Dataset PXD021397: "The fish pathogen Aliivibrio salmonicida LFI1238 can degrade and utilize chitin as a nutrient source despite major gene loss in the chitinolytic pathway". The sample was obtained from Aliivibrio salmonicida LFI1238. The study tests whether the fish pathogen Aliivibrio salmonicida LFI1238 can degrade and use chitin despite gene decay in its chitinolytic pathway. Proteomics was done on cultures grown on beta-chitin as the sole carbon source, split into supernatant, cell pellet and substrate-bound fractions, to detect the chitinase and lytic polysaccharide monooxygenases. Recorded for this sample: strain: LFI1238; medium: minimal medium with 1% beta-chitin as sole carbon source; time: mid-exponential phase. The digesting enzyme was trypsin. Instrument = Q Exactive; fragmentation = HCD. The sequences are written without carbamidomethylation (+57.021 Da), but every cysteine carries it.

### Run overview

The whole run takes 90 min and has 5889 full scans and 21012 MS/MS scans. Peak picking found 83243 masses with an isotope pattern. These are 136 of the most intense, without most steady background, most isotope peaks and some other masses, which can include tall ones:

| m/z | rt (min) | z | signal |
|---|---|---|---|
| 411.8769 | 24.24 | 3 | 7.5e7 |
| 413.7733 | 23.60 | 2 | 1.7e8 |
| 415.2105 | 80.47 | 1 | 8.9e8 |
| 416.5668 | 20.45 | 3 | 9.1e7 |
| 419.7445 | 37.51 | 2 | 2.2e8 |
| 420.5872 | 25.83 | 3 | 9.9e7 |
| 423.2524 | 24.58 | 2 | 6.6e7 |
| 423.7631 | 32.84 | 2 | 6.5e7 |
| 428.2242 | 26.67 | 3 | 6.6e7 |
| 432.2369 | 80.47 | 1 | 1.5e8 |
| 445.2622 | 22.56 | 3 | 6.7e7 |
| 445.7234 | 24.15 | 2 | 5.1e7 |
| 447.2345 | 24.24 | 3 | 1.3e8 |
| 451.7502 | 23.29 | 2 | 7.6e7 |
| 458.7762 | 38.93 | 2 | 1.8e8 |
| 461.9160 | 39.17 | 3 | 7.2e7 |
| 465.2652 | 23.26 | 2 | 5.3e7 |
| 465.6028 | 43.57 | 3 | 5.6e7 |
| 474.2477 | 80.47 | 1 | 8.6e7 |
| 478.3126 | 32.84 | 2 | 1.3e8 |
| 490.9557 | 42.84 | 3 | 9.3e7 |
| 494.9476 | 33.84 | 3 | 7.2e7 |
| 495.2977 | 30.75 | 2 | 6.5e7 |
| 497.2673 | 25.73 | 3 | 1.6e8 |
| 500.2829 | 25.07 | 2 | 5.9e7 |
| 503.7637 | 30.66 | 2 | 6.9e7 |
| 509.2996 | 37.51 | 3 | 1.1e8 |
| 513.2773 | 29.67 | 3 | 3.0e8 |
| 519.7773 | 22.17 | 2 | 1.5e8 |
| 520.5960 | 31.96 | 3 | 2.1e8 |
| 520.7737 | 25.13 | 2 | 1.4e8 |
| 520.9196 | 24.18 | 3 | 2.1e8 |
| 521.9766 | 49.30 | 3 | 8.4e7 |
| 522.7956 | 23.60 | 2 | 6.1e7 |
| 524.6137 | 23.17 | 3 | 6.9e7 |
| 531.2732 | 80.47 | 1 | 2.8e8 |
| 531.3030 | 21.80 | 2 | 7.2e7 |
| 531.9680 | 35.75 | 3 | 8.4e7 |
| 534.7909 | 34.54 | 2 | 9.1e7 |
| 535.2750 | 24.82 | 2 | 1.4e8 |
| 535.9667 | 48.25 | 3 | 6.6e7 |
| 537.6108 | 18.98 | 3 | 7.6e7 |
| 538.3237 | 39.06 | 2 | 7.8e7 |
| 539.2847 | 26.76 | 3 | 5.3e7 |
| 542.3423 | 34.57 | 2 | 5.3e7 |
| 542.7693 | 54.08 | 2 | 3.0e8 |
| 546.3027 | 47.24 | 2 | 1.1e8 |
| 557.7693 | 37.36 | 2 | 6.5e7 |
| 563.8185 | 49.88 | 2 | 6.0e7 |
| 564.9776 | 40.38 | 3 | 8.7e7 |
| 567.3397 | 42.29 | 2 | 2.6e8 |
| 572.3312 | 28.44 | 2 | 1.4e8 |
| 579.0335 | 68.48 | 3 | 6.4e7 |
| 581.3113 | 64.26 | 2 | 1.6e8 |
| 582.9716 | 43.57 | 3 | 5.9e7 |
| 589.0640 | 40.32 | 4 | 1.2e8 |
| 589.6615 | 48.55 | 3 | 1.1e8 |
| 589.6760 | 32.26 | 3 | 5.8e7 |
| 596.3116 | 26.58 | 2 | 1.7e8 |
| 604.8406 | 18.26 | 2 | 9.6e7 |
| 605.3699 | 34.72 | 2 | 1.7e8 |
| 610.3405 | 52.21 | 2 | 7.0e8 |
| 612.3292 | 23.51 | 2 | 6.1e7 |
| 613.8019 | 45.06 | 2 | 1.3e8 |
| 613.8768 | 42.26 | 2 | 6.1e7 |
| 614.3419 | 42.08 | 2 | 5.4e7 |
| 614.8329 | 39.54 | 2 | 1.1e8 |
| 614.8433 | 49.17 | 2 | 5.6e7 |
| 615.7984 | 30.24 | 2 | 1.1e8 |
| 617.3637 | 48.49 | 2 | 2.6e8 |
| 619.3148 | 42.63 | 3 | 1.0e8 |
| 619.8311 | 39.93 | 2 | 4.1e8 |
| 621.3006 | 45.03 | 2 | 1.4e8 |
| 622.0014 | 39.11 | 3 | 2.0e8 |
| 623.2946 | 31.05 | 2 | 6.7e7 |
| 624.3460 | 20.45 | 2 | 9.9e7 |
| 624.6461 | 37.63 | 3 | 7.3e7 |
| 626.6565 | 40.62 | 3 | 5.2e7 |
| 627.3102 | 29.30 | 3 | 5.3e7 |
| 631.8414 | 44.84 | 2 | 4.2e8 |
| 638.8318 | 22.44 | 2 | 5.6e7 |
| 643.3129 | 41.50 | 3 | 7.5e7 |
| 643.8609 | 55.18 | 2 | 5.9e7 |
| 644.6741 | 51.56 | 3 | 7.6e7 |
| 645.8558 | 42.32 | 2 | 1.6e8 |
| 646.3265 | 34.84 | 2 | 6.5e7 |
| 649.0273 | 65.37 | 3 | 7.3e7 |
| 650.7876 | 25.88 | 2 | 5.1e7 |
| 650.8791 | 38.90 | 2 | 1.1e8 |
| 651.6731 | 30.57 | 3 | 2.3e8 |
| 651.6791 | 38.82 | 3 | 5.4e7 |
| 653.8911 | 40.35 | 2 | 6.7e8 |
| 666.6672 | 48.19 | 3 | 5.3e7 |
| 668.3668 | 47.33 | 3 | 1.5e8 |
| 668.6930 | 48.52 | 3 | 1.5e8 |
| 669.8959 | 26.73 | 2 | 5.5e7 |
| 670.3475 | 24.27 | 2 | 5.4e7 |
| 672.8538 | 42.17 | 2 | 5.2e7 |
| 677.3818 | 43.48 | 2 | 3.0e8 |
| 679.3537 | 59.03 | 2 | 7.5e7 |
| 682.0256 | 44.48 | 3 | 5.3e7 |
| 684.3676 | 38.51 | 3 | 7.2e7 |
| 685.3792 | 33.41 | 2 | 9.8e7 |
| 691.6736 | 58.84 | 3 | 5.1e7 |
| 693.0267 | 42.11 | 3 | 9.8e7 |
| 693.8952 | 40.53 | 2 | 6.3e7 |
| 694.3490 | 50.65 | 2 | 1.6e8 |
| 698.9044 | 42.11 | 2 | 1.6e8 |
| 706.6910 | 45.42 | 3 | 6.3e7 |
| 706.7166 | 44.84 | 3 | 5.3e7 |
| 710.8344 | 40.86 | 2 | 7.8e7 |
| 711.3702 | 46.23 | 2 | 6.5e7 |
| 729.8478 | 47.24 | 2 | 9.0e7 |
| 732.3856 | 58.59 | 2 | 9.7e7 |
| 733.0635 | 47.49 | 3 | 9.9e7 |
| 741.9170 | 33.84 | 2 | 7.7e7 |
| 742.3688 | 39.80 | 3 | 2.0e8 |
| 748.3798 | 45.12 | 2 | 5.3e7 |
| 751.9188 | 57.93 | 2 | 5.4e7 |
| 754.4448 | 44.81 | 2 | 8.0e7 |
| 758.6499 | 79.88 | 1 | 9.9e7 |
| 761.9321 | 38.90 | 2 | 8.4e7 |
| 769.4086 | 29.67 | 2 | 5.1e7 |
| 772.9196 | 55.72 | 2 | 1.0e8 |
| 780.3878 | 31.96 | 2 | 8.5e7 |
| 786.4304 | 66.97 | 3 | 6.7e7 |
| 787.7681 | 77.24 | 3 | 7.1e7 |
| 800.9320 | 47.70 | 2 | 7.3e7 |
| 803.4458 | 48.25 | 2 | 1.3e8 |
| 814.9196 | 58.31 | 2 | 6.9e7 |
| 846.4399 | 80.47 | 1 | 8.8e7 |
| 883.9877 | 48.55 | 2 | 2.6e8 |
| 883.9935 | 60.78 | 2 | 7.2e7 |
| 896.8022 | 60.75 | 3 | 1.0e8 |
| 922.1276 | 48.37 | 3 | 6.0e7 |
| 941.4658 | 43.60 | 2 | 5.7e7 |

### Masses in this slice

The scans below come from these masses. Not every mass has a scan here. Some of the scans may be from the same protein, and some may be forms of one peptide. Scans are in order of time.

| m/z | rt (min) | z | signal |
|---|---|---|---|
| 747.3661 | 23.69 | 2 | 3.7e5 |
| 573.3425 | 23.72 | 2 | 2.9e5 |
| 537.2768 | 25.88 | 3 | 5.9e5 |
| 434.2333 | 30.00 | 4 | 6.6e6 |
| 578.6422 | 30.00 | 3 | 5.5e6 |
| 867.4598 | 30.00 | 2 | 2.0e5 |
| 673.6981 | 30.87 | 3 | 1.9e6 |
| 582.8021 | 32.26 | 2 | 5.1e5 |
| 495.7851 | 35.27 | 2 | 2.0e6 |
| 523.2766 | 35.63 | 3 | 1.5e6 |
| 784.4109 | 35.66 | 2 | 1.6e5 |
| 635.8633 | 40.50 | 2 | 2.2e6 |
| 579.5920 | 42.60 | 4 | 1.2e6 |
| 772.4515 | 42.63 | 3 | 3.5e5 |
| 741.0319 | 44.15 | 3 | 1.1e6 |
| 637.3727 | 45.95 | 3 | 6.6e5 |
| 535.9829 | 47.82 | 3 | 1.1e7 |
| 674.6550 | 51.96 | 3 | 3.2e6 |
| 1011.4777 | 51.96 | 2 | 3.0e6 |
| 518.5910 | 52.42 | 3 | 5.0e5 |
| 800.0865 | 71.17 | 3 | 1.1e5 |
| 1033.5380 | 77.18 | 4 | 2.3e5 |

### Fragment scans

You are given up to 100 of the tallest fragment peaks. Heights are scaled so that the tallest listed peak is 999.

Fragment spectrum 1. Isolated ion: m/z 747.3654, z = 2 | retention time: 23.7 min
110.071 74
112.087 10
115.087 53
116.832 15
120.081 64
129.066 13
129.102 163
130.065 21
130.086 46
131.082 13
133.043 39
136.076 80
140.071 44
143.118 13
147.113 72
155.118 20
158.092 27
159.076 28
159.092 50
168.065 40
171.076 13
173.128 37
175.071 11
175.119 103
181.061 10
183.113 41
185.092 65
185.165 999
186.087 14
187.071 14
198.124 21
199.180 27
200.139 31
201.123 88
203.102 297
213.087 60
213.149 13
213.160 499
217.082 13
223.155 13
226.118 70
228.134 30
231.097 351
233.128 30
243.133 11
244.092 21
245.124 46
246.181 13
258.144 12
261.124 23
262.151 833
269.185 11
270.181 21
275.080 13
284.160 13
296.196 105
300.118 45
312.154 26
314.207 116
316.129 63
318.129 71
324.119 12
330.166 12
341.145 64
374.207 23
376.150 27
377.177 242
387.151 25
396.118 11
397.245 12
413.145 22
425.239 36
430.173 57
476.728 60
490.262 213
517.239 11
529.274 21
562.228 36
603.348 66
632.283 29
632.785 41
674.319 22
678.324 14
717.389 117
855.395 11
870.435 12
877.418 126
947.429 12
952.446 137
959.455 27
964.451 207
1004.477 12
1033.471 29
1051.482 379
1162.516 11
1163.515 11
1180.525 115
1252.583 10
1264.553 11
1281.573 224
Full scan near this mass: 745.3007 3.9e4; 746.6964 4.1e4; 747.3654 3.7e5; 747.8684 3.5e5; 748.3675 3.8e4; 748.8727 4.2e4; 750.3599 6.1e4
Labelled peaks: 112.09 imm. R-NH3 | 133.04 imm. C(cam) | 158.09 y1-NH3 | 173.13 VT-CO internal | 175.07 SS internal | 175.12 y1 | 183.11 VT-H2O internal | 185.17 a2 | 200.14 NI-CO internal | 201.12 VT internal | 203.10 TE-CO internal | 213.09 TE-H2O internal | 213.16 b2 | 217.08 ES internal | 228.13 NI internal | 231.10 TE internal | 245.12 y2-NH3 | 262.15 y2 | 275.08 CN internal | 296.20 b3-H2O | 300.12 TES-H2O internal | 312.15 VTE-H2O internal | 314.21 b3 | 318.13 TES internal | 330.17 VTE internal | 377.18 y3 | 425.24 b4-H2O | 490.26 y4 | 517.24 y9-H2O 2+ | 603.35 y5 | 632.28 y11-H2O 2+ | 632.79 y11-H2O 2+ isotope | 717.39 y6 | 877.42 y7 | 947.43 y8-NH3 | 964.45 y8 | 1004.48 b9 | 1033.47 y9-H2O | 1051.48 y9 | 1162.52 y10-H2O | 1163.52 y10-H2O isotope | 1180.53 y10 | 1264.55 y11-NH3 | 1281.57 y11
Top hit: LVTESSCNIIDSR
Match confidence: 99%

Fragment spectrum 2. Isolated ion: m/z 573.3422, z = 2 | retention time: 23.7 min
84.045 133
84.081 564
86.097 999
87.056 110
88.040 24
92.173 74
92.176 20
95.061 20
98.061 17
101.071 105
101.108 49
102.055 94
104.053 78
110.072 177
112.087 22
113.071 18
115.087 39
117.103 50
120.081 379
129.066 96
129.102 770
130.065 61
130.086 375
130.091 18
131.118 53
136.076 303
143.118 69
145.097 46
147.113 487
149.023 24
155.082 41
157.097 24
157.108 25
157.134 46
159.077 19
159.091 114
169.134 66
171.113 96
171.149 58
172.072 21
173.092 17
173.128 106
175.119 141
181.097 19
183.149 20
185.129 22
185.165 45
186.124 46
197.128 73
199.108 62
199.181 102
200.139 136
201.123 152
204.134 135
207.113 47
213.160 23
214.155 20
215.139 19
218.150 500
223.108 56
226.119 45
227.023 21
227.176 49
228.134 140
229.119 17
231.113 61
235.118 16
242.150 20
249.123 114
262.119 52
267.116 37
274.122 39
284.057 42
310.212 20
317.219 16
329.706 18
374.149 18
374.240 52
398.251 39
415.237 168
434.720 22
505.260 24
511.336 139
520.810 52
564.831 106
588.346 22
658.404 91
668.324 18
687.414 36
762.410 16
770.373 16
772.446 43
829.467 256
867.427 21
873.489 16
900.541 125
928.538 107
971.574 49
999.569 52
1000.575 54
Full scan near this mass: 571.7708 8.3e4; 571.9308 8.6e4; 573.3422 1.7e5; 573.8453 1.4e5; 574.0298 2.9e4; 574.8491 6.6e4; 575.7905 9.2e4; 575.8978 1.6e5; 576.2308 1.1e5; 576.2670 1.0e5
Labelled peaks: 84.08 imm. K-NH3 | 86.10 imm. L/I | 87.06 imm. N | 101.11 imm. K | 112.09 imm. R-NH3 | 120.08 imm. F | 129.10 y1-H2O | 130.09 y1-NH3 | 143.12 GI-CO internal | 147.11 y1 | 157.10 GV internal | 157.13 IA-CO internal | 171.11 GI internal | 172.07 NG internal | 185.13 IA internal | 200.14 y2-H2O | 201.12 y2-NH3 | 218.15 y2 | 228.13 GVA internal | 242.15 GIA internal | 262.12 FN internal | 317.22 y3 | 329.71 b6 2+ | 374.24 y4 | 398.25 b4 | 415.24 b8 2+ | 511.34 b5 | 564.83 precursor-NH3 2+ | 658.40 b6 | 772.45 b7 | 829.47 b8 | 900.54 a9 | 928.54 b9 | 971.57 a10 | 999.57 b10 | 1000.58 b10 isotope
Top hit: RGIALFNGVAK
Match confidence: 99%

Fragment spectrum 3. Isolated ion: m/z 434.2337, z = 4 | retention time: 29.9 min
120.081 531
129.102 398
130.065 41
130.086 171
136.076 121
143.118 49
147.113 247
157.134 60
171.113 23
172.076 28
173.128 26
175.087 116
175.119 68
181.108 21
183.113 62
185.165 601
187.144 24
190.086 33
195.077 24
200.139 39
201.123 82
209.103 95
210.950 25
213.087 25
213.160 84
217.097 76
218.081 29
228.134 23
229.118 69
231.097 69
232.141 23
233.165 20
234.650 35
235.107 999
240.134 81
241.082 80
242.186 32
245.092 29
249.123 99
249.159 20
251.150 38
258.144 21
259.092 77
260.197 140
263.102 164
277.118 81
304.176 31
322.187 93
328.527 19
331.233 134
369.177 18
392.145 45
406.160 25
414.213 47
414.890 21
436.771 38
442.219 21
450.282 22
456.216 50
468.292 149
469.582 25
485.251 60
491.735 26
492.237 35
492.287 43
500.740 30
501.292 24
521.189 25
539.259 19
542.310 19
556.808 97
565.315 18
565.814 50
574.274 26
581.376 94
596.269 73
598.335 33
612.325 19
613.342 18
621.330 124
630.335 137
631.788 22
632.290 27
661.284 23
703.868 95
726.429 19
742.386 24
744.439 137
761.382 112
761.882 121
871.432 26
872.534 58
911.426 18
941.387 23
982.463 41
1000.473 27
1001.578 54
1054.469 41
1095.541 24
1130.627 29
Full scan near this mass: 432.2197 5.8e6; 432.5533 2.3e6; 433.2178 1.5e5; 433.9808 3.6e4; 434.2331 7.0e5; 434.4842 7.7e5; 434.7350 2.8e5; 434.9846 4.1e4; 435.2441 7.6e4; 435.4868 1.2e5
Labelled peaks: 120.08 imm. F | 129.10 y1-H2O | 130.09 y1-NH3 | 136.08 imm. Y | 147.11 y1 | 181.11 HA-CO internal | 185.17 a2 | 201.12 ID-CO internal | 209.10 HA internal | 213.16 b2 | 229.12 ID internal | 231.10 EE-CO internal | 234.65 y4 2+ | 235.11 DF-CO internal | 240.13 EK-H2O internal | 241.08 EE-H2O internal | 242.19 y2-H2O | 249.12 FE-CO internal | 251.15 LH internal | 258.14 EK internal | 259.09 EE internal | 260.20 y2 | 263.10 DF internal | 277.12 FE internal | 322.19 LHA internal | 331.23 y3 | 392.15 DFE internal | 406.16 FEE internal | 414.21 YLH internal | 436.77 y7 2+ | 450.28 y4-H2O | 468.29 y4 | 469.58 y11 3+ | 485.25 YLHA internal | 492.29 y8-H2O 2+ | 501.29 y8 2+ | 521.19 DFEE internal | 542.31 KYLH internal | 556.81 y9-H2O 2+ | 565.81 y9 2+ | 581.38 y5 | 621.33 y10-H2O 2+ | 630.34 y10 2+ | 703.87 y11 2+ | 744.44 y6 | 761.38 y12 2+ | 761.88 y12 2+ isotope | 872.53 y7 | 1001.58 y8 | 1130.63 y9
Top hit: VIDFEEEKYLHAIK
Match confidence: 99%

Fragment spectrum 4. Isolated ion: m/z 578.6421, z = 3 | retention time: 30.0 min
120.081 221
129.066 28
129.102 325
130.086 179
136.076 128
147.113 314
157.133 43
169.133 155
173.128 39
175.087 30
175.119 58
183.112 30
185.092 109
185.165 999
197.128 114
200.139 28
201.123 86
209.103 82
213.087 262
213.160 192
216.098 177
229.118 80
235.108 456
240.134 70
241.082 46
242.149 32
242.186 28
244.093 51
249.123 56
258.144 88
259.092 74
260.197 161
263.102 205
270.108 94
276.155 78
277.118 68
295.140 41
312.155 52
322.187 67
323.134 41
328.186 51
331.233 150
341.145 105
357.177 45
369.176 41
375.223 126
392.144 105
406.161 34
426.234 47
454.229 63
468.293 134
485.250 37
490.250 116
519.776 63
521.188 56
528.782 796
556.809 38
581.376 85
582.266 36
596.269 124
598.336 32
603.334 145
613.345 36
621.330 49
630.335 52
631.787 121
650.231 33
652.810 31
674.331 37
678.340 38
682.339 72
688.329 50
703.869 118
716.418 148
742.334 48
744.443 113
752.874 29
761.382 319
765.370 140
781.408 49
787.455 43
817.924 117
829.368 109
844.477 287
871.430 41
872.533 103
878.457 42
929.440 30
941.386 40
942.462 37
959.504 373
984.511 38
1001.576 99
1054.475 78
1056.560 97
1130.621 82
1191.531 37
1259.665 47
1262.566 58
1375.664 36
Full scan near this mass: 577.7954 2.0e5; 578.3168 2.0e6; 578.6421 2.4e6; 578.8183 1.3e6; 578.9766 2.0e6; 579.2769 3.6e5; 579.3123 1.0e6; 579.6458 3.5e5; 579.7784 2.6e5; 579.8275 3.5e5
Same neutral mass as scan 3, at another charge and at about the same time. Recurring here: scan 3's y5, y6, y7, y8, y9, y10 2+, y11 2+ and y12 2+.
Labelled peaks: 120.08 imm. F | 129.10 y1-H2O | 130.09 y1-NH3 | 136.08 imm. Y | 147.11 y1 | 185.17 a2 | 213.16 b2 | 242.19 y2-H2O | 260.20 y2 | 322.19 LHA internal | 328.19 b3 | 331.23 y3 | 392.14 DFE internal | 406.16 FEE internal | 468.29 y4 | 485.25 YLHA internal | 521.19 DFEE internal | 556.81 y9-H2O 2+ | 581.38 y5 | 621.33 y10-H2O 2+ | 630.34 y10 2+ | 703.87 y11 2+ | 744.44 y6 | 752.87 y12-NH3 2+ | 761.38 y12 2+ | 817.92 y13 2+ | 872.53 y7 | 1001.58 y8 | 1130.62 y9 | 1259.67 y10
Top hit: VIDFEEEKYLHAIK
Match confidence: 99%

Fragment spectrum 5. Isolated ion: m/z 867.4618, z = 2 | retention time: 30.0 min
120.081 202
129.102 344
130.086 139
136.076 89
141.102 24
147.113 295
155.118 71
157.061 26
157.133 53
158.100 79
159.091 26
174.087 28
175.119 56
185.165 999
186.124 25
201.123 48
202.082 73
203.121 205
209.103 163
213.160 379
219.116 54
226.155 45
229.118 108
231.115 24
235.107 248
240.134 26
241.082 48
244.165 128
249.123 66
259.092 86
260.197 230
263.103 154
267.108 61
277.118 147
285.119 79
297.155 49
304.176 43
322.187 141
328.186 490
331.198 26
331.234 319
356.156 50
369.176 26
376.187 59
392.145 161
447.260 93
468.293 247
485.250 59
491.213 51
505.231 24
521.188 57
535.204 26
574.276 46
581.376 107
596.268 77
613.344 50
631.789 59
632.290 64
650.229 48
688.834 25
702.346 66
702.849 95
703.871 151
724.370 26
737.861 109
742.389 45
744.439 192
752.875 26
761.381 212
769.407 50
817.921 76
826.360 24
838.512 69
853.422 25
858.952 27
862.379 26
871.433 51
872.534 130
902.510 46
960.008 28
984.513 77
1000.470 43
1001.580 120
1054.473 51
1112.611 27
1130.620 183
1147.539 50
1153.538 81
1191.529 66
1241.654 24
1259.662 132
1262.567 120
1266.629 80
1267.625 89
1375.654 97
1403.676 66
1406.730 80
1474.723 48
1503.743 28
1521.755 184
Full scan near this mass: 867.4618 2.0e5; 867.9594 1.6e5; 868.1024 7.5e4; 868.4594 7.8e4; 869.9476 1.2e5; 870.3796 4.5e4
Same neutral mass as scan 3, in a different charge state and at about the same time. Recurring here: scan 3's y4, y5, y6, y7, y8, y9, y11 2+ and y12 2+.
Labelled peaks: 120.08 imm. F | 129.10 y1-H2O | 130.09 y1-NH3 | 136.08 imm. Y | 147.11 y1 | 185.17 a2 | 201.12 ID-CO internal | 209.10 HA internal | 213.16 b2 | 229.12 ID internal | 235.11 DF-CO internal | 241.08 EE-H2O internal | 249.12 FE-CO internal | 259.09 EE internal | 260.20 y2 | 263.10 DF internal | 277.12 FE internal | 322.19 LHA internal | 328.19 b3 | 331.23 y3 | 376.19 IDF internal | 392.15 DFE internal | 468.29 y4 | 485.25 YLHA internal | 505.23 IDFE internal | 521.19 DFEE internal | 535.20 FEEE internal | 581.38 y5 | 702.35 b11 2+ | 702.85 b11 2+ isotope | 703.87 y11 2+ | 737.86 b12 2+ | 744.44 y6 | 752.88 y12-NH3 2+ | 761.38 y12 2+ | 817.92 y13 2+ | 858.95 precursor-NH3 2+ | 862.38 b7 | 872.53 y7 | 1001.58 y8 | 1112.61 y9-H2O | 1130.62 y9 | 1153.54 b9 | 1241.65 y10-H2O | 1259.66 y10 | 1266.63 b10 | 1267.63 b10 isotope | 1403.68 b11 | 1406.73 y11 | 1474.72 b12 | 1503.74 y12-H2O | 1521.76 y12
Top hit: VIDFEEEKYLHAIK
Match confidence: 99%

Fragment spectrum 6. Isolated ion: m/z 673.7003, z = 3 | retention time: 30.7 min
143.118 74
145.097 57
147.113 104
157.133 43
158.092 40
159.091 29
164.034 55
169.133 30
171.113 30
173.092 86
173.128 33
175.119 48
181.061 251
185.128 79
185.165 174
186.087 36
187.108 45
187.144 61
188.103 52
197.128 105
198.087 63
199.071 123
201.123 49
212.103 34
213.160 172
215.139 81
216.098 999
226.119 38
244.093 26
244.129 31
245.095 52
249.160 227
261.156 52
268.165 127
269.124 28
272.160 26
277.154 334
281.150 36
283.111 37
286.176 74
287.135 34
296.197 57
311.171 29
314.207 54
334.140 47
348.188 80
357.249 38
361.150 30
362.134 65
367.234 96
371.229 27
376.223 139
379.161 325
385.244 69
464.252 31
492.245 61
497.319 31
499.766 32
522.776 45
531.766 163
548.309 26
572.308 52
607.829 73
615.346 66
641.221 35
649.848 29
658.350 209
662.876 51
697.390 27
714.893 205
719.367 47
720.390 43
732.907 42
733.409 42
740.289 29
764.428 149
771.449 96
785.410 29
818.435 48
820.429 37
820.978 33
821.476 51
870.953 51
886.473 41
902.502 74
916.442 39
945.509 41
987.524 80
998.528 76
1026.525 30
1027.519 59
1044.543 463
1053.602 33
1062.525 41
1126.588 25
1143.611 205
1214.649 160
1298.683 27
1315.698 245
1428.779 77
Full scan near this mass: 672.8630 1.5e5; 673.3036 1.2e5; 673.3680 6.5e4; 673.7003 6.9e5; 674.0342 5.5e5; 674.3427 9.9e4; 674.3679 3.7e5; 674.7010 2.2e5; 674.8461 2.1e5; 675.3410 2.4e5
Labelled peaks: 143.12 AV-CO internal | 145.10 TA-CO internal | 147.11 y1 | 171.11 AV internal | 173.09 TA internal | 173.13 IS-CO internal | 185.17 LV-CO internal | 187.14 IT-CO internal | 188.10 a2 | 197.13 IT-H2O internal | 198.09 b2-H2O | 199.07 b2-NH3 | 201.12 IS internal | 213.16 LV internal | 215.14 IT internal | 216.10 b2 | 244.13 y2-NH3 | 249.16 YL-CO internal | 261.16 y2 | 268.17 PGI internal | 272.16 TAV internal | 277.15 YL internal | 286.18 ITA internal | 296.20 VIT-H2O internal | 314.21 VIT internal | 348.19 y3 | 361.15 b3-H2O | 362.13 b3-NH3 | 376.22 YLV internal | 379.16 b3 | 385.24 VITA internal | 464.25 a4 | 492.25 b4 | 522.78 y10 2+ | 572.31 y11 2+ | 607.83 y12 2+ | 615.35 y6 | 658.35 y13 2+ | 714.89 y14 2+ | 764.43 y15 2+ | 771.45 y7 | 820.98 y16 2+ | 821.48 y16 2+ isotope | 886.47 y8 | 902.50 y17 2+ | 987.52 y9 | 1026.53 y10-H2O | 1027.52 y10-NH3 | 1044.54 y10 | 1126.59 y11-NH3 | 1143.61 y11 | 1214.65 y12 | 1315.70 y13 | 1428.78 y14
Top hit: SQYLVITAVGTDRPGISNK
Match confidence: 99%

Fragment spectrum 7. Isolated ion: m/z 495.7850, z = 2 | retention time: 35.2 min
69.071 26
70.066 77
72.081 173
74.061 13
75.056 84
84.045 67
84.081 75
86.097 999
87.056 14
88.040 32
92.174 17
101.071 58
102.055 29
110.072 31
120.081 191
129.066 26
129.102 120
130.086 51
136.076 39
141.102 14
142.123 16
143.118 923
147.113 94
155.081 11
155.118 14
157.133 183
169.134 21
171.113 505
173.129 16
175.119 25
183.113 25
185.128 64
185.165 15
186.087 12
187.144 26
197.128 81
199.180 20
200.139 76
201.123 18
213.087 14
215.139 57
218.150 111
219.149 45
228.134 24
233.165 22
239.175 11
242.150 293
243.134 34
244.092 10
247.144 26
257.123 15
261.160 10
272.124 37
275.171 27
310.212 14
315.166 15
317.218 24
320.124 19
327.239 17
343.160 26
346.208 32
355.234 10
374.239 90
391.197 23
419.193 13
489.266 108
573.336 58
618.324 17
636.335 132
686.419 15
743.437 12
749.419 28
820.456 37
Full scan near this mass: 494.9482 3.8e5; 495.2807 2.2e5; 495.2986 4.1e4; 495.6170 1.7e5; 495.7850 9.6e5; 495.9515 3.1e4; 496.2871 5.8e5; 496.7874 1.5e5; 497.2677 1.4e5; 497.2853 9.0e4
Compared with scan 2, this peptide measures about 155.11 Da lighter. The peaks in common include scan 2's y1, y2, y3 and y4.
Labelled peaks: 72.08 imm. V | 84.08 imm. K-NH3 | 86.10 imm. L/I | 120.08 imm. F | 129.10 y1-H2O | 130.09 y1-NH3 | 143.12 a2 | 147.11 y1 | 157.13 IA-CO internal | 171.11 b2 | 185.13 IA internal | 200.14 y2-H2O | 201.12 y2-NH3 | 218.15 y2 | 228.13 GVA internal | 233.17 LF-CO internal | 242.15 b3 | 261.16 LF internal | 272.12 N[+0.9840]GV internal | 317.22 y3 | 320.12 FN[+0.9840]G internal | 327.24 a4 | 343.16 N[+0.9840]GVA internal | 355.23 b4 | 374.24 y4 | 419.19 FN[+0.9840]GV internal | 489.27 y5 | 636.34 y6 | 749.42 y7 | 820.46 y8
Top hit: GIALFN[+0.9840]GVAK
Match confidence: 99%

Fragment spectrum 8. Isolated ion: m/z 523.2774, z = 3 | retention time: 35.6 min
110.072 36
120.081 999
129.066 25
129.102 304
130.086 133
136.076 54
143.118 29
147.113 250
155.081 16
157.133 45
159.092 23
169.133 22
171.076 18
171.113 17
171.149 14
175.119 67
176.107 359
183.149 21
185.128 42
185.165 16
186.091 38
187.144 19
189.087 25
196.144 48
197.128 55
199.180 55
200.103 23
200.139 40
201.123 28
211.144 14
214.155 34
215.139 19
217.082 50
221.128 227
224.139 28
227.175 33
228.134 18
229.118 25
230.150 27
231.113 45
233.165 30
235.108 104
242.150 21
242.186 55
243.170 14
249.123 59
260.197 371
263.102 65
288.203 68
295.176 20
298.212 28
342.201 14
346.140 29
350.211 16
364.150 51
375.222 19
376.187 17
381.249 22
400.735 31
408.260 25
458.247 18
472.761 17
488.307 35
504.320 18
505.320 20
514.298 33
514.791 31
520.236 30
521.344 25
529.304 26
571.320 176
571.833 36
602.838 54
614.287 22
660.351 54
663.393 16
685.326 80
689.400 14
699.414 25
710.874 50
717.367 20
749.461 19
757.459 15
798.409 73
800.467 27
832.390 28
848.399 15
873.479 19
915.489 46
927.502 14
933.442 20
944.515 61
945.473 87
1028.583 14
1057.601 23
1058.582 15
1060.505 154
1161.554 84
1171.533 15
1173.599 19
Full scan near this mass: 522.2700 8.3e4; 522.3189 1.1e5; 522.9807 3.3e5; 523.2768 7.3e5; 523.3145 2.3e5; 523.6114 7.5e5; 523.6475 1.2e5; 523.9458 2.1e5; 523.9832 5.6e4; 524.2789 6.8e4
Labelled peaks: 120.08 imm. F | 129.10 y1-H2O | 130.09 y1-NH3 | 147.11 y1 | 157.13 LA-CO internal | 185.13 LA internal | 189.09 TD-CO internal | 201.12 DI-CO internal | 217.08 TD internal | 221.13 a2 | 229.12 DI internal | 231.11 b2-H2O | 235.11 DF-CO internal | 242.19 y2-H2O | 243.17 y2-NH3 | 249.12 b2 | 260.20 y2 | 263.10 DF internal | 342.20 IDL internal | 346.14 b3-H2O | 364.15 b3 | 375.22 y3 | 376.19 DFL internal | 472.76 y8 2+ | 488.31 y4 | 529.30 y9 2+ | 602.84 y10 2+ | 660.35 y11 2+ | 710.87 y12 2+ | 873.48 y7 | 944.52 y8 | 1057.60 y9
Top hit: FTDFLANRDIDLK
Match confidence: 99%
Likely also present: QLAILLDTKGPEIR [z=3] - 175.12 y1 | 242.15 b2 | 288.20 y2 | 514.30 y4 | 571.32 y5 | 699.41 y6 | 800.47 y7 | 915.49 y8

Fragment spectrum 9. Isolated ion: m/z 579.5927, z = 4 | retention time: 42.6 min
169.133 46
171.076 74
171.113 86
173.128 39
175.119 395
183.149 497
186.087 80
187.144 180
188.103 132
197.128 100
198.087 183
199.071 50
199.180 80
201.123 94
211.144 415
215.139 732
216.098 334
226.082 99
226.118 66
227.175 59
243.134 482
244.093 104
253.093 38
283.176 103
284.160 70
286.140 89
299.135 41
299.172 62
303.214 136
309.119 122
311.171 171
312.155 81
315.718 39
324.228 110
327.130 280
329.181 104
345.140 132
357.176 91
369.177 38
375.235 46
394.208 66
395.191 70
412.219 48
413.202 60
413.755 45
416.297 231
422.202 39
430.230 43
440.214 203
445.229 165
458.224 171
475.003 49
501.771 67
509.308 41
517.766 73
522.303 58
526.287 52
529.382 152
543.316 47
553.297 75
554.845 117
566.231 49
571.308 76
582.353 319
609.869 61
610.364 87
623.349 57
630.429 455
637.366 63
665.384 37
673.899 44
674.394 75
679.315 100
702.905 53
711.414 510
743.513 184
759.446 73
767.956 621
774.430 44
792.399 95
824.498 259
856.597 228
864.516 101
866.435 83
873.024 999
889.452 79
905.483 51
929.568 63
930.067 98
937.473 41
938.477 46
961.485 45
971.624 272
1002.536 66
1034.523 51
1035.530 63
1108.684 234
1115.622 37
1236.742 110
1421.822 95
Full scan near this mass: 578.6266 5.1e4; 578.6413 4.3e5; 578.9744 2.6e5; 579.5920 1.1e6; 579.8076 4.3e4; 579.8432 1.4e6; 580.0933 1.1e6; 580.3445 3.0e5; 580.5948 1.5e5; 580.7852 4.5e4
Labelled peaks: 171.11 LG internal | 175.12 y1 | 183.15 LP-CO internal | 186.09 GQ internal | 188.10 NT-CO internal | 198.09 NT-H2O internal | 199.18 LL-CO internal | 211.14 LP internal | 215.14 a2 | 216.10 NT internal | 226.08 EN-H2O internal | 227.18 LL internal | 243.13 b2 | 244.09 EN internal | 253.09 HD internal | 299.17 LGQ internal | 303.21 y2 | 315.72 y5 2+ | 324.23 LPL internal | 327.13 ENT-H2O internal | 329.18 a3 | 345.14 ENT internal | 357.18 b3 | 416.30 y3 | 430.23 a4 | 440.21 b4-H2O | 458.22 b4 | 509.31 PLLGQ internal | 529.38 y4 | 543.32 a5 | 553.30 b5-H2O | 554.85 y9 2+ | 571.31 b5 | 582.35 y15 3+ | 609.87 y10-H2O 2+ | 610.36 y10-NH3 2+ | 630.43 y5 | 637.37 PLLGQQ internal | 673.90 y11-H2O 2+ | 674.39 y11-NH3 2+ | 702.91 y12-NH3 2+ | 711.41 y12 2+ | 743.51 y6 | 759.45 y13-NH3 2+ | 767.96 y13 2+ | 824.50 y14 2+ | 856.60 y7 | 864.52 y15-NH3 2+ | 873.02 y15 2+ | 929.57 y16 2+ | 930.07 y16 2+ isotope | 971.62 y8 | 1108.68 y9 | 1236.74 y10 | 1421.82 y12
Top hit: IENTLPLLGQQHDLITIIKR
Match confidence: 99%

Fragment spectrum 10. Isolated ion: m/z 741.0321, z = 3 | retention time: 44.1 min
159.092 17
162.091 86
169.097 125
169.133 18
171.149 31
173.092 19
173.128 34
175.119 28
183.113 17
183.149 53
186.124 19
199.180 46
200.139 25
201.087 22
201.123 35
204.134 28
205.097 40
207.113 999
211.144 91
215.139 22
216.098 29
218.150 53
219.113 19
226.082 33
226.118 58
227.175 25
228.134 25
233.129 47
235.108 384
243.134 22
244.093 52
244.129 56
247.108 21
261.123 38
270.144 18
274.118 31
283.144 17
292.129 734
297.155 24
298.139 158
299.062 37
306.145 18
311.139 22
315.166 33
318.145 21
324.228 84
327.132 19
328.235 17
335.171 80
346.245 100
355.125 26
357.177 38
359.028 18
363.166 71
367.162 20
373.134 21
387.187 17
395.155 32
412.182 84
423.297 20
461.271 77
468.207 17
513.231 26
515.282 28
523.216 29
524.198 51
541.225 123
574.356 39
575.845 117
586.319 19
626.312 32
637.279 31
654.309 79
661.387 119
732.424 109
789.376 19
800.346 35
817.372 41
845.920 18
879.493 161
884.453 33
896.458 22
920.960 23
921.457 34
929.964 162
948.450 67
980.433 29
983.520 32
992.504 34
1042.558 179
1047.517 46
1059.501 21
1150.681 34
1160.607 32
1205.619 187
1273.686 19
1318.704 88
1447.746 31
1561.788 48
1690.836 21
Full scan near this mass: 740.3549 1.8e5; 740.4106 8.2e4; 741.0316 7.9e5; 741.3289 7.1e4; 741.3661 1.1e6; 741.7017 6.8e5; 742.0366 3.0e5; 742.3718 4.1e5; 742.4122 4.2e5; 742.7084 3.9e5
Labelled peaks: 169.10 AP internal | 173.09 AE-CO internal | 200.14 y2-H2O | 201.09 AE internal | 201.12 y2-NH3 | 205.10 FG internal | 207.11 a2 | 215.14 EL-CO internal | 216.10 EN-CO internal | 218.15 y2 | 219.11 FA internal | 226.08 EN-H2O internal | 226.12 GAP internal | 235.11 b2 | 243.13 EL internal | 244.09 EN internal | 244.13 DK internal | 274.12 b3-H2O | 283.14 YF-CO internal | 292.13 b3 | 297.16 GAPA internal | 298.14 PAE internal | 306.15 FAS internal | 311.14 YF internal | 315.17 DKA internal | 327.13 YY internal | 328.24 y3-H2O | 335.17 a4 | 346.25 y3 | 355.13 ENE-H2O internal | 357.18 NEL internal | 363.17 b4 | 373.13 ENE internal | 387.19 ASID internal | 412.18 PAEN internal | 461.27 y4 | 541.23 PAENE internal | 574.36 y5 | 654.31 PAENEL internal | 661.39 y6 | 732.42 y7 | 845.92 y14 2+ | 879.49 y8 | 920.96 y16-H2O 2+ | 921.46 y16-NH3 2+ | 929.96 y16 2+ | 1042.56 y9 | 1205.62 y10 | 1318.70 y11 | 1447.75 y12 | 1561.79 y13 | 1690.84 y14
Top hit: SFGAPAENELYYFASIDKAK
Match confidence: 99%

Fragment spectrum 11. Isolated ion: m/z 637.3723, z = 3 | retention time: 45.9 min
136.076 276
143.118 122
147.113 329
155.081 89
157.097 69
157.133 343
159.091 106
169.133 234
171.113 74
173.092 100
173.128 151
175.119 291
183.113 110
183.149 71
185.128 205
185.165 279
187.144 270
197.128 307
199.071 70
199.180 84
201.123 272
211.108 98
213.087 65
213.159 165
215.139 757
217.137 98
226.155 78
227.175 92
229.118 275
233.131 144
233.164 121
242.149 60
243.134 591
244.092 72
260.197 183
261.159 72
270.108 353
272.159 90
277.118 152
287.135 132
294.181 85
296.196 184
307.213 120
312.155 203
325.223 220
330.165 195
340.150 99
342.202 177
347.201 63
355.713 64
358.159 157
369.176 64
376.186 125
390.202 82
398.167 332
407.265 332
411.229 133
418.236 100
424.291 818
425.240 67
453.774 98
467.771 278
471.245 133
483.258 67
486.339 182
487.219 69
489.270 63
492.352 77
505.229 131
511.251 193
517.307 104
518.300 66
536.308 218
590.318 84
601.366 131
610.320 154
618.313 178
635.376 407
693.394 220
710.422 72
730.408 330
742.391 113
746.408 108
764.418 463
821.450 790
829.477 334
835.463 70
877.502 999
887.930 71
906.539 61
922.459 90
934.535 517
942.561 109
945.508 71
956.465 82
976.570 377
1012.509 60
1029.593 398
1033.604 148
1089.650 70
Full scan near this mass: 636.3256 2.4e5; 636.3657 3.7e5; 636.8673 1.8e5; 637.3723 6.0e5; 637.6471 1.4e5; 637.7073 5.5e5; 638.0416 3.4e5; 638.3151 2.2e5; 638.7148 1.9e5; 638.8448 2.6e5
Labelled peaks: 147.11 y1 | 226.16 b2 | 260.20 y2 | 270.11 PGD internal | 296.20 PVV internal | 307.21 b3-H2O | 325.22 b3 | 340.15 EVE-H2O internal | 342.20 VLE internal | 347.20 b7 2+ | 358.16 EVE internal | 369.18 VPGD internal | 376.19 VEF internal | 390.20 EFI internal | 398.17 PGDQ internal | 407.27 y3 | 411.23 b8 2+ | 424.29 b4 | 467.77 b9 2+ | 471.25 LEVE internal | 489.27 VEFI internal | 505.23 EVEF internal | 511.25 PGDQL internal | 517.31 b10 2+ | 518.30 y4-H2O | 536.31 y4 | 610.32 PGDQLV internal | 635.38 y5 | 693.39 b7 | 746.41 y6-H2O | 764.42 y6 | 821.45 b8 | 877.50 y7 | 906.54 a9 | 934.54 b9 | 976.57 y8 | 1033.60 b10 | 1089.65 y9
Top hit: KPVVPGDQLVLEVEFIK
Match confidence: 99%
Likely also present: LESLVEDLVVR [z=2] - 175.12 y1 | 243.13 b2 | 330.17 b3 | 486.34 y4 | 601.37 y5 | 730.41 y6 | 829.48 y7 | 942.56 y8 | 1029.59 y9

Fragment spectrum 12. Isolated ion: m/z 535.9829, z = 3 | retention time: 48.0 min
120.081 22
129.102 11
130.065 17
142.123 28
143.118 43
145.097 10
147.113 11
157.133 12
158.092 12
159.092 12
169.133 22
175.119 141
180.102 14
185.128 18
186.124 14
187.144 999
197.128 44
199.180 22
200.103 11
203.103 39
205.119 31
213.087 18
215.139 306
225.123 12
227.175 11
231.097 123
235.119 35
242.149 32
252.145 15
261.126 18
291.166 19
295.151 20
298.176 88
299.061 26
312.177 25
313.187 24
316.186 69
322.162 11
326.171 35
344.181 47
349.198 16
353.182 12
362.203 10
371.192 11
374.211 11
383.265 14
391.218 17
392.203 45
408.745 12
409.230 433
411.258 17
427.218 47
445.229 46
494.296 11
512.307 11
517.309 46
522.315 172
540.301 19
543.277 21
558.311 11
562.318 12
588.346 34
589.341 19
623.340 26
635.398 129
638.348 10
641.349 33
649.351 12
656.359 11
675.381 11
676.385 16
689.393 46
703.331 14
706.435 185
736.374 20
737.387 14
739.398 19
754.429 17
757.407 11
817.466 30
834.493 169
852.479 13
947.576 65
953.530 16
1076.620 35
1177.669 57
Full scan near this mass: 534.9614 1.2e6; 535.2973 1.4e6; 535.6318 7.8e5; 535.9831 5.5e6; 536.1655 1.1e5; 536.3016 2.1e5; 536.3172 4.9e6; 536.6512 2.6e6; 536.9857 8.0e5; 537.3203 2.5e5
Labelled peaks: 157.13 AL-CO internal | 158.09 y1-NH3 | 175.12 y1 | 185.13 AL internal | 187.14 a2 | 197.13 b2-H2O | 199.18 LL-CO internal | 200.10 QA internal | 203.10 TE-CO internal | 205.12 y3 2+ | 213.09 TE-H2O internal | 215.14 b2 | 227.18 LL internal | 231.10 TE internal | 235.12 PH internal | 242.15 IQ internal | 295.15 y2-NH3 | 298.18 b3-H2O | 312.18 y2 | 313.19 IQA internal | 316.19 b3 | 326.17 ITE-H2O internal | 344.18 ITE internal | 353.18 EIQ-H2O internal | 371.19 EIQ internal | 391.22 y3-H2O | 392.20 y3-NH3 | 409.23 y3 | 411.26 b4-H2O | 445.23 TITE internal | 512.31 b5-H2O | 522.32 y4 | 589.34 y10 2+ | 635.40 y5 | 641.35 b6-H2O | 706.44 y6 | 754.43 b7-H2O | 817.47 y7-NH3 | 834.49 y7 | 947.58 y8 | 953.53 b9-H2O | 1076.62 y9 | 1177.67 y10
Top hit: TLTITEIQALLPHR
Match confidence: 99%
Likely also present: IM[+15.9949]LVDDVITAGTAIR [z=3] - 261.13 b2 | 374.21 b3 | 517.31 y5 | 588.35 y6 | 689.39 y7 | 703.33 b6

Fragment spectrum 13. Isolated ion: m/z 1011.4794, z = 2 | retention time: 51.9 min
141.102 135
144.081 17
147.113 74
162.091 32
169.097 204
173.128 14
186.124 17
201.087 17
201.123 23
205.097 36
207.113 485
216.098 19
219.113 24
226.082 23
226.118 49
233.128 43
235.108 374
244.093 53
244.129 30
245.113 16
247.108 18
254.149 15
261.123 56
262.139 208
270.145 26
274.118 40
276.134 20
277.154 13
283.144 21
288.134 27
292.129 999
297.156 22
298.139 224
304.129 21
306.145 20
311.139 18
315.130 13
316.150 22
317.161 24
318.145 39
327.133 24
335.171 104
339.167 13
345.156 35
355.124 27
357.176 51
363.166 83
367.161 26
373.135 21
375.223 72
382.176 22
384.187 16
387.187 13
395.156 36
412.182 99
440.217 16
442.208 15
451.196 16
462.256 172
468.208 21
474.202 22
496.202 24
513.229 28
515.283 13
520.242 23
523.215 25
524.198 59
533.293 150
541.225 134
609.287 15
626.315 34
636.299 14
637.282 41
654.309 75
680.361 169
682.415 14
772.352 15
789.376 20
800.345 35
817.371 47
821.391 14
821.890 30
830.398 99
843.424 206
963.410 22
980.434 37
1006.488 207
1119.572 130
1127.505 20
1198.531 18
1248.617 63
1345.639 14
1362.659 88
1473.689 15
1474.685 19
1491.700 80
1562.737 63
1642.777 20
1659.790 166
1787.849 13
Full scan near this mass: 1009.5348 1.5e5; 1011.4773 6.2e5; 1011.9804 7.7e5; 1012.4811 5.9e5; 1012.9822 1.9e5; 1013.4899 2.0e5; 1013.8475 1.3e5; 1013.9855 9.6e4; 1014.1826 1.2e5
Compared with scan 10, the neutral mass is about 199.13 Da lighter. Shared peaks include that scan's b2, b3 and b4. Shifted by that mass: scan 10's y3 to 147.11 (y1 here), y4 to 262.14 (y2 here), y5 to 375.22 (y3 here), y6 to 462.26 (y4 here), y7 to 533.29 (y5 here).
Labelled peaks: 141.10 AP-CO internal | 147.11 y1 | 169.10 AP internal | 173.13 SI-CO internal | 201.09 AE internal | 201.12 SI internal | 205.10 FG internal | 207.11 a2 | 216.10 EN-CO internal | 219.11 FA internal | 226.08 EN-H2O internal | 226.12 GAP internal | 235.11 b2 | 244.09 EN internal | 244.13 y2-H2O | 245.11 y2-NH3 | 262.14 y2 | 274.12 b3-H2O | 276.13 FGA internal | 277.15 LY internal | 283.14 YF-CO internal | 288.13 FAS-H2O internal | 292.13 b3 | 297.16 GAPA internal | 298.14 PAE internal | 306.15 FAS internal | 311.14 YF internal | 315.13 AEN internal | 316.15 SID internal | 327.13 YY internal | 335.17 a4 | 339.17 NEL-H2O internal | 345.16 b4-H2O | 355.12 ENE-H2O internal | 357.18 NEL internal | 363.17 b4 | 373.14 ENE internal | 375.22 y3 | 382.18 YFA internal | 387.19 ASID internal | 412.18 PAEN internal | 440.22 LYY internal | 442.21 b5-H2O | 462.26 y4 | 474.20 YYF internal | 515.28 y5-H2O | 520.24 NELY internal | 533.29 y5 | 541.23 PAENE internal | 654.31 PAENEL internal | 680.36 y6 | 821.39 y14-H2O 2+ | 821.89 y14-NH3 2+ | 830.40 y14 2+ | 843.42 y7 | 1006.49 y8 | 1119.57 y9 | 1248.62 y10 | 1345.64 y11-NH3 | 1362.66 y11 | 1473.69 y12-H2O | 1474.69 y12-NH3 | 1491.70 y12 | 1562.74 y13 | 1642.78 y14-NH3 | 1659.79 y14 | 1787.85 y16
Top hit: SFGAPAENELYYFASIDK
Match confidence: 99%

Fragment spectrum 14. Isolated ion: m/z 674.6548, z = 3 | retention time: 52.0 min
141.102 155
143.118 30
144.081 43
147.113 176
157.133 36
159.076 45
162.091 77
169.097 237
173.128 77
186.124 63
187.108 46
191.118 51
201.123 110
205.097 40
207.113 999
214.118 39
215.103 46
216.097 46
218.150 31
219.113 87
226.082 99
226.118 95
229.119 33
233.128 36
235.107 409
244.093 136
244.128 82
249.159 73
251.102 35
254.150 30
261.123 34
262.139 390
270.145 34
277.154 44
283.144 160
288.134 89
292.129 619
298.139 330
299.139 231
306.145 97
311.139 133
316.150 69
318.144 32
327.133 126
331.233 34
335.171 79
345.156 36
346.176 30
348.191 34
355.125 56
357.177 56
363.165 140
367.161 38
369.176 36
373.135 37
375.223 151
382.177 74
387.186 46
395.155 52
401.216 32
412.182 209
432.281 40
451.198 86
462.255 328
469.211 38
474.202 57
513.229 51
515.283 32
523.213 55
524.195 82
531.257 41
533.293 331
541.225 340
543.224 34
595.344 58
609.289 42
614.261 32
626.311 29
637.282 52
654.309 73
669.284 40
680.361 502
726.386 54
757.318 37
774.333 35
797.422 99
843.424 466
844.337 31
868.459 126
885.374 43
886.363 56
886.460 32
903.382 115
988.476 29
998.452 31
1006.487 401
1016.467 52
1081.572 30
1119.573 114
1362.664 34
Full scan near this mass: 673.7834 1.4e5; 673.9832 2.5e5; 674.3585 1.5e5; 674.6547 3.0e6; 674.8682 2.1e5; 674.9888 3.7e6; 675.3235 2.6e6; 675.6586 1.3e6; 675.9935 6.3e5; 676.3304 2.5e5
Same neutral mass as scan 13, in a different charge state and at about the same time. Recurring here: scan 13's y3, y4, y5, y6, y7, y8, y9 and y11.
Labelled peaks: 141.10 AP-CO internal | 147.11 y1 | 159.08 AS internal | 169.10 AP internal | 173.13 SI-CO internal | 191.12 FA-CO internal | 201.12 SI internal | 205.10 FG internal | 207.11 a2 | 216.10 EN-CO internal | 219.11 FA internal | 226.08 EN-H2O internal | 226.12 GAP internal | 229.12 ID internal | 235.11 b2 | 244.09 EN internal | 244.13 y2-H2O | 249.16 LY-CO internal | 262.14 y2 | 277.15 LY internal | 283.14 YF-CO internal | 288.13 FAS-H2O internal | 292.13 b3 | 298.14 PAE internal | 299.14 YY-CO internal | 306.15 FAS internal | 311.14 YF internal | 316.15 SID internal | 327.13 YY internal | 335.17 a4 | 345.16 b4-H2O | 355.13 ENE-H2O internal | 357.18 NEL internal | 363.17 b4 | 369.18 APAE internal | 373.14 ENE internal | 375.22 y3 | 382.18 YFA internal | 387.19 ASID internal | 412.18 PAEN internal | 462.26 y4 | 469.21 YFAS internal | 474.20 YYF internal | 515.28 y5-H2O | 531.26 b6 | 533.29 y5 | 541.23 PAENE internal | 654.31 PAENEL internal | 680.36 y6 | 757.32 b8-NH3 | 774.33 b8 | 843.42 y7 | 885.37 b9-H2O | 886.36 b9-NH3 | 903.38 b9 | 988.48 y8-H2O | 998.45 b10-H2O | 1006.49 y8 | 1016.47 b10 | 1119.57 y9 | 1362.66 y11
Top hit: SFGAPAENELYYFASIDK
Match confidence: 99%

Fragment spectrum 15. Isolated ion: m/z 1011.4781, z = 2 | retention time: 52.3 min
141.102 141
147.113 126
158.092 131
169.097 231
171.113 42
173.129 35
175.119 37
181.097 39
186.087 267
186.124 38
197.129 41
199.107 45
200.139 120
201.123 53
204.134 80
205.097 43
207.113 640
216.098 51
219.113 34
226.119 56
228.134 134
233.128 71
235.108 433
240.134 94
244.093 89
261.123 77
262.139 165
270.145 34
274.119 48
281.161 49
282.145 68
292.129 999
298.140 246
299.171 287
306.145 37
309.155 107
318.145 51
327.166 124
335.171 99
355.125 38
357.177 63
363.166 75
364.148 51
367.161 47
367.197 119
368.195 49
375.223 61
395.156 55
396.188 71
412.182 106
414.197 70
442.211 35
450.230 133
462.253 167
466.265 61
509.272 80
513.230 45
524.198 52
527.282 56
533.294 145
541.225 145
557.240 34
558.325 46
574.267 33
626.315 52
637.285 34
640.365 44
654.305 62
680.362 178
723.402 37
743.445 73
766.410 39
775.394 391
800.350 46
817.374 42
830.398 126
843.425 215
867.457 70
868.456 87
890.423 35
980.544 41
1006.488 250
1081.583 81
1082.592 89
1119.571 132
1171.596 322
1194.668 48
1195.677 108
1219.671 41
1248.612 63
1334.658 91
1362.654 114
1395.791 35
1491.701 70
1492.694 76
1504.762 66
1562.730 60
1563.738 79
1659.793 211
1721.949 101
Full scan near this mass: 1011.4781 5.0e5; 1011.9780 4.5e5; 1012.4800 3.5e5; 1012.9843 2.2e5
Same neutral mass as scan 14, at another charge and at about the same time. Recurring here: that scan's y3, y4, y5, y6, y7, y8, y9 and y11.
Labelled peaks: 147.11 y1 | 207.11 a2 | 226.12 GAP internal | 235.11 b2 | 240.13 APA internal | 262.14 y2 | 274.12 b3-H2O | 292.13 b3 | 298.14 PAE internal | 306.15 FAS internal | 335.17 a4 | 357.18 NEL internal | 363.17 b4 | 375.22 y3 | 412.18 PAEN internal | 442.21 b5-H2O | 462.25 y4 | 533.29 y5 | 541.23 PAENE internal | 654.31 PAENEL internal | 680.36 y6 | 830.40 y14 2+ | 843.43 y7 | 1006.49 y8 | 1119.57 y9 | 1248.61 y10 | 1362.65 y11 | 1491.70 y12 | 1492.69 y12 isotope | 1562.73 y13 | 1563.74 y13 isotope | 1659.79 y14
Top hit: SFGAPAENELYYFASIDK
Match confidence: 99%
Likely also present: NIASMGLYPAIDPLDSTSR [z=2] - 175.12 y1 | 228.13 b2 | 299.17 b3 | 450.23 y4 | 574.27 b6 | 775.39 y7 | 890.42 y8 | 1171.60 y11 | 1334.66 y12 | 1504.76 y14

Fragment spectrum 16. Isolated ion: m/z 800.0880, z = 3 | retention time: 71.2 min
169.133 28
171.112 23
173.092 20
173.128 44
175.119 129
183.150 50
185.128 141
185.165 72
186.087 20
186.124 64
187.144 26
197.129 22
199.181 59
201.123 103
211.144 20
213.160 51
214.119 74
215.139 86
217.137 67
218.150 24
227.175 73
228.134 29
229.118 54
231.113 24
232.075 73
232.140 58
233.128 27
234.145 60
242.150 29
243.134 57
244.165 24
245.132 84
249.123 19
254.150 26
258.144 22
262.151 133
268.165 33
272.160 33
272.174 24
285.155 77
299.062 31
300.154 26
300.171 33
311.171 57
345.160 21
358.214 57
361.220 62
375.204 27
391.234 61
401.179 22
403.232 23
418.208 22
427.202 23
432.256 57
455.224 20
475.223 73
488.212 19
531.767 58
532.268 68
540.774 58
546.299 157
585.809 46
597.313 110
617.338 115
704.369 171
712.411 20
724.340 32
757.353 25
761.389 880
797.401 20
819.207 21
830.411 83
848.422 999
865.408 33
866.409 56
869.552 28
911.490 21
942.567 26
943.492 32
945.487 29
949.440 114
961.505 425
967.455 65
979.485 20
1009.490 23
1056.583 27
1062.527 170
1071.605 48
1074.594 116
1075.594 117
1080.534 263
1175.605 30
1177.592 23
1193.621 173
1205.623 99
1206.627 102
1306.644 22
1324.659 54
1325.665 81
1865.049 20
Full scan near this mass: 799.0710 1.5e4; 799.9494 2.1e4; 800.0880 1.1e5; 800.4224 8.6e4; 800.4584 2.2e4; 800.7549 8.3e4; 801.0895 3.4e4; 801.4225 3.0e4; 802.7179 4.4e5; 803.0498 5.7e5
Labelled peaks: 171.11 AV internal | 173.13 LS-CO internal | 175.12 y1 | 185.13 b2 | 186.09 AN internal | 187.14 TL-CO internal | 197.13 TL-H2O internal | 199.18 LI-CO internal | 201.12 LS internal | 215.14 TL internal | 217.14 IM-CO internal | 227.18 LI internal | 231.11 FT-H2O internal | 244.17 a3 | 245.13 IM internal | 249.12 FT internal | 254.15 b3-H2O | 258.14 LSG internal | 262.15 y2 | 272.16 b3 | 285.16 NAV internal | 358.21 LIM internal | 361.22 y3 | 432.26 y4 | 546.30 y5 | 617.34 y6 | 704.37 y7 | 761.39 y8 | 830.41 y9-H2O | 848.42 y9 | 866.41 b8 | 943.49 y10-H2O | 949.44 b9-H2O | 961.51 y10 | 967.46 b9 | 1056.58 y11-H2O | 1062.53 b10-H2O | 1074.59 y11 | 1075.59 y11 isotope | 1080.53 b10 | 1175.61 b11-H2O | 1193.62 b11 | 1205.62 y12 | 1206.63 y12 isotope | 1306.64 b12-H2O | 1324.66 b12 | 1325.67 b12 isotope
Top hit: IASFGNEFTLIMLLSGSANAVSR
Match confidence: 99%

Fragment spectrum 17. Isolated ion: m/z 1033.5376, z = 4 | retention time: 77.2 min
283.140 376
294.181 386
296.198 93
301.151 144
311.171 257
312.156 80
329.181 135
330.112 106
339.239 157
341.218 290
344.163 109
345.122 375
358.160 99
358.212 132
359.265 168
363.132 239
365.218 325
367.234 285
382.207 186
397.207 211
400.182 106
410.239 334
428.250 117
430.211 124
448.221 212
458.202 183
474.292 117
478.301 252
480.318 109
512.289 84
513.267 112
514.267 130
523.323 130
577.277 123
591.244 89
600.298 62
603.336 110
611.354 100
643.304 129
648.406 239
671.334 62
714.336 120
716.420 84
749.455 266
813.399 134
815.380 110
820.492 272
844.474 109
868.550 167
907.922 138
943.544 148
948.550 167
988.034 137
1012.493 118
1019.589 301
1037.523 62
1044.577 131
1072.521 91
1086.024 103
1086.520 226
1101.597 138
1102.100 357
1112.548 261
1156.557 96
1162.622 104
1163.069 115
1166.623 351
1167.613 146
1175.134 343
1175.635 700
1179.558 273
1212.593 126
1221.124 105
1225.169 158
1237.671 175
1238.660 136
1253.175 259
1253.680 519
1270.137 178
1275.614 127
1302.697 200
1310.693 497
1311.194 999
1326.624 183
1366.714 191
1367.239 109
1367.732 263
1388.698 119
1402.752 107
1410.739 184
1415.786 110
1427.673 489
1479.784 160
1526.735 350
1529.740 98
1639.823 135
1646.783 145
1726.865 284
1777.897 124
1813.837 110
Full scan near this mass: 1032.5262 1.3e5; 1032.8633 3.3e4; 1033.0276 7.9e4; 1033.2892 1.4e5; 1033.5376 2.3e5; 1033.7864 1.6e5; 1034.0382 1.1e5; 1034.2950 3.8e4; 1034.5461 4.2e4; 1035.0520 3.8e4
Labelled peaks: 283.14 b3-H2O | 294.18 y2 | 296.20 y5 2+ | 301.15 b3 | 358.21 PIF internal | 365.22 y3 | 367.23 PGVL internal | 382.21 b4-H2O | 478.30 y4 | 480.32 PGVLI internal | 512.29 PIFPG internal | 514.27 b5 | 611.35 PIFPGV internal | 643.30 b6 | 648.41 y6 | 749.46 y7 | 820.49 y8 | 844.47 y16-H2O 2+ | 948.55 y9 | 1012.49 b18 2+ | 1019.59 y10 | 1044.58 y20-H2O 2+ | 1086.02 b19 2+ | 1086.52 b19 2+ isotope | 1163.07 b21 2+ | 1166.62 y11 | 1212.59 b22 2+ | 1237.67 y12 | 1302.70 y13-CH4SO | 1366.71 y13 | 1415.79 y14-CH4SO | 1479.78 y14 | 1813.84 b16
Top hit: NVSVNEPQFTGHFPQMPIFPGVLILEAM[+15.9949]AQATGLLAFK at M+2
Match confidence: 99%

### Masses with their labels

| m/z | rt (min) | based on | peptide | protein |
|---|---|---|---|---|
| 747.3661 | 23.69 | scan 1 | LVTESSCNIIDSR | gcvR |
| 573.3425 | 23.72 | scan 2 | RGIALFNGVAK | fabZ |
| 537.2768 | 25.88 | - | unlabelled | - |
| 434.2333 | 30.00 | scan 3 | VIDFEEEKYLHAIK | fabZ |
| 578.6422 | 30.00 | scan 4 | VIDFEEEKYLHAIK | fabZ |
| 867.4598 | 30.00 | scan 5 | VIDFEEEKYLHAIK | fabZ |
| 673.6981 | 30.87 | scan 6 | SQYLVITAVGTDRPGISNK | gcvR |
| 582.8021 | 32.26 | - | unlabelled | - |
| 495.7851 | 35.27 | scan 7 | GIALFN[+0.9840]GVAK | fabZ |
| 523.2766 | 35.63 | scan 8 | FTDFLANRDIDLK | gcvR |
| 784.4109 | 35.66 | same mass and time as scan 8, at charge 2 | FTDFLANRDIDLK | gcvR |
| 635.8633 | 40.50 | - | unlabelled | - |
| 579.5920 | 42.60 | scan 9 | IENTLPLLGQQHDLITIIKR | gcvR |
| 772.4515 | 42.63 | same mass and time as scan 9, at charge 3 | IENTLPLLGQQHDLITIIKR | gcvR |
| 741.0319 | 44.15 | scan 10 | SFGAPAENELYYFASIDKAK | fabZ |
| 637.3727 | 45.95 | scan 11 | KPVVPGDQLVLEVEFIK | fabZ |
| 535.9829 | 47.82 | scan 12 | TLTITEIQALLPHR | fabZ |
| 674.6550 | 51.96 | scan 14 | SFGAPAENELYYFASIDK | fabZ |
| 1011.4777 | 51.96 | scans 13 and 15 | SFGAPAENELYYFASIDK | fabZ |
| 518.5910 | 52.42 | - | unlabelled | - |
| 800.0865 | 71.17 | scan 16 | IASFGNEFTLIMLLSGSANAVSR | gcvR |
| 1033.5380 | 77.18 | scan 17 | NVSVNEPQFTGHFPQMPIFPGVLILEAM[+15.9949]AQATGLLAFK at M+2 | fabZ |

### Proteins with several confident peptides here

- Scans 1, 6, 8, 9 and 16: 5 peptides of Glycine cleavage system transcriptional repressor (gcvR, B6EJT3). These scans cover residues 2-20, 24-79 and 108-120 of its 175 residues.
- Scans 2, 3, 4, 5, 7, 10, 11, 12, 13, 14, 15 and 17: 8 peptides of 3-hydroxyacyl-[acyl-carrier-protein] dehydratase FabZ (fabZ, B6EJW9). These scans cover residues 16-29, 38-109, 112-128 and 131-141 of its 159 residues.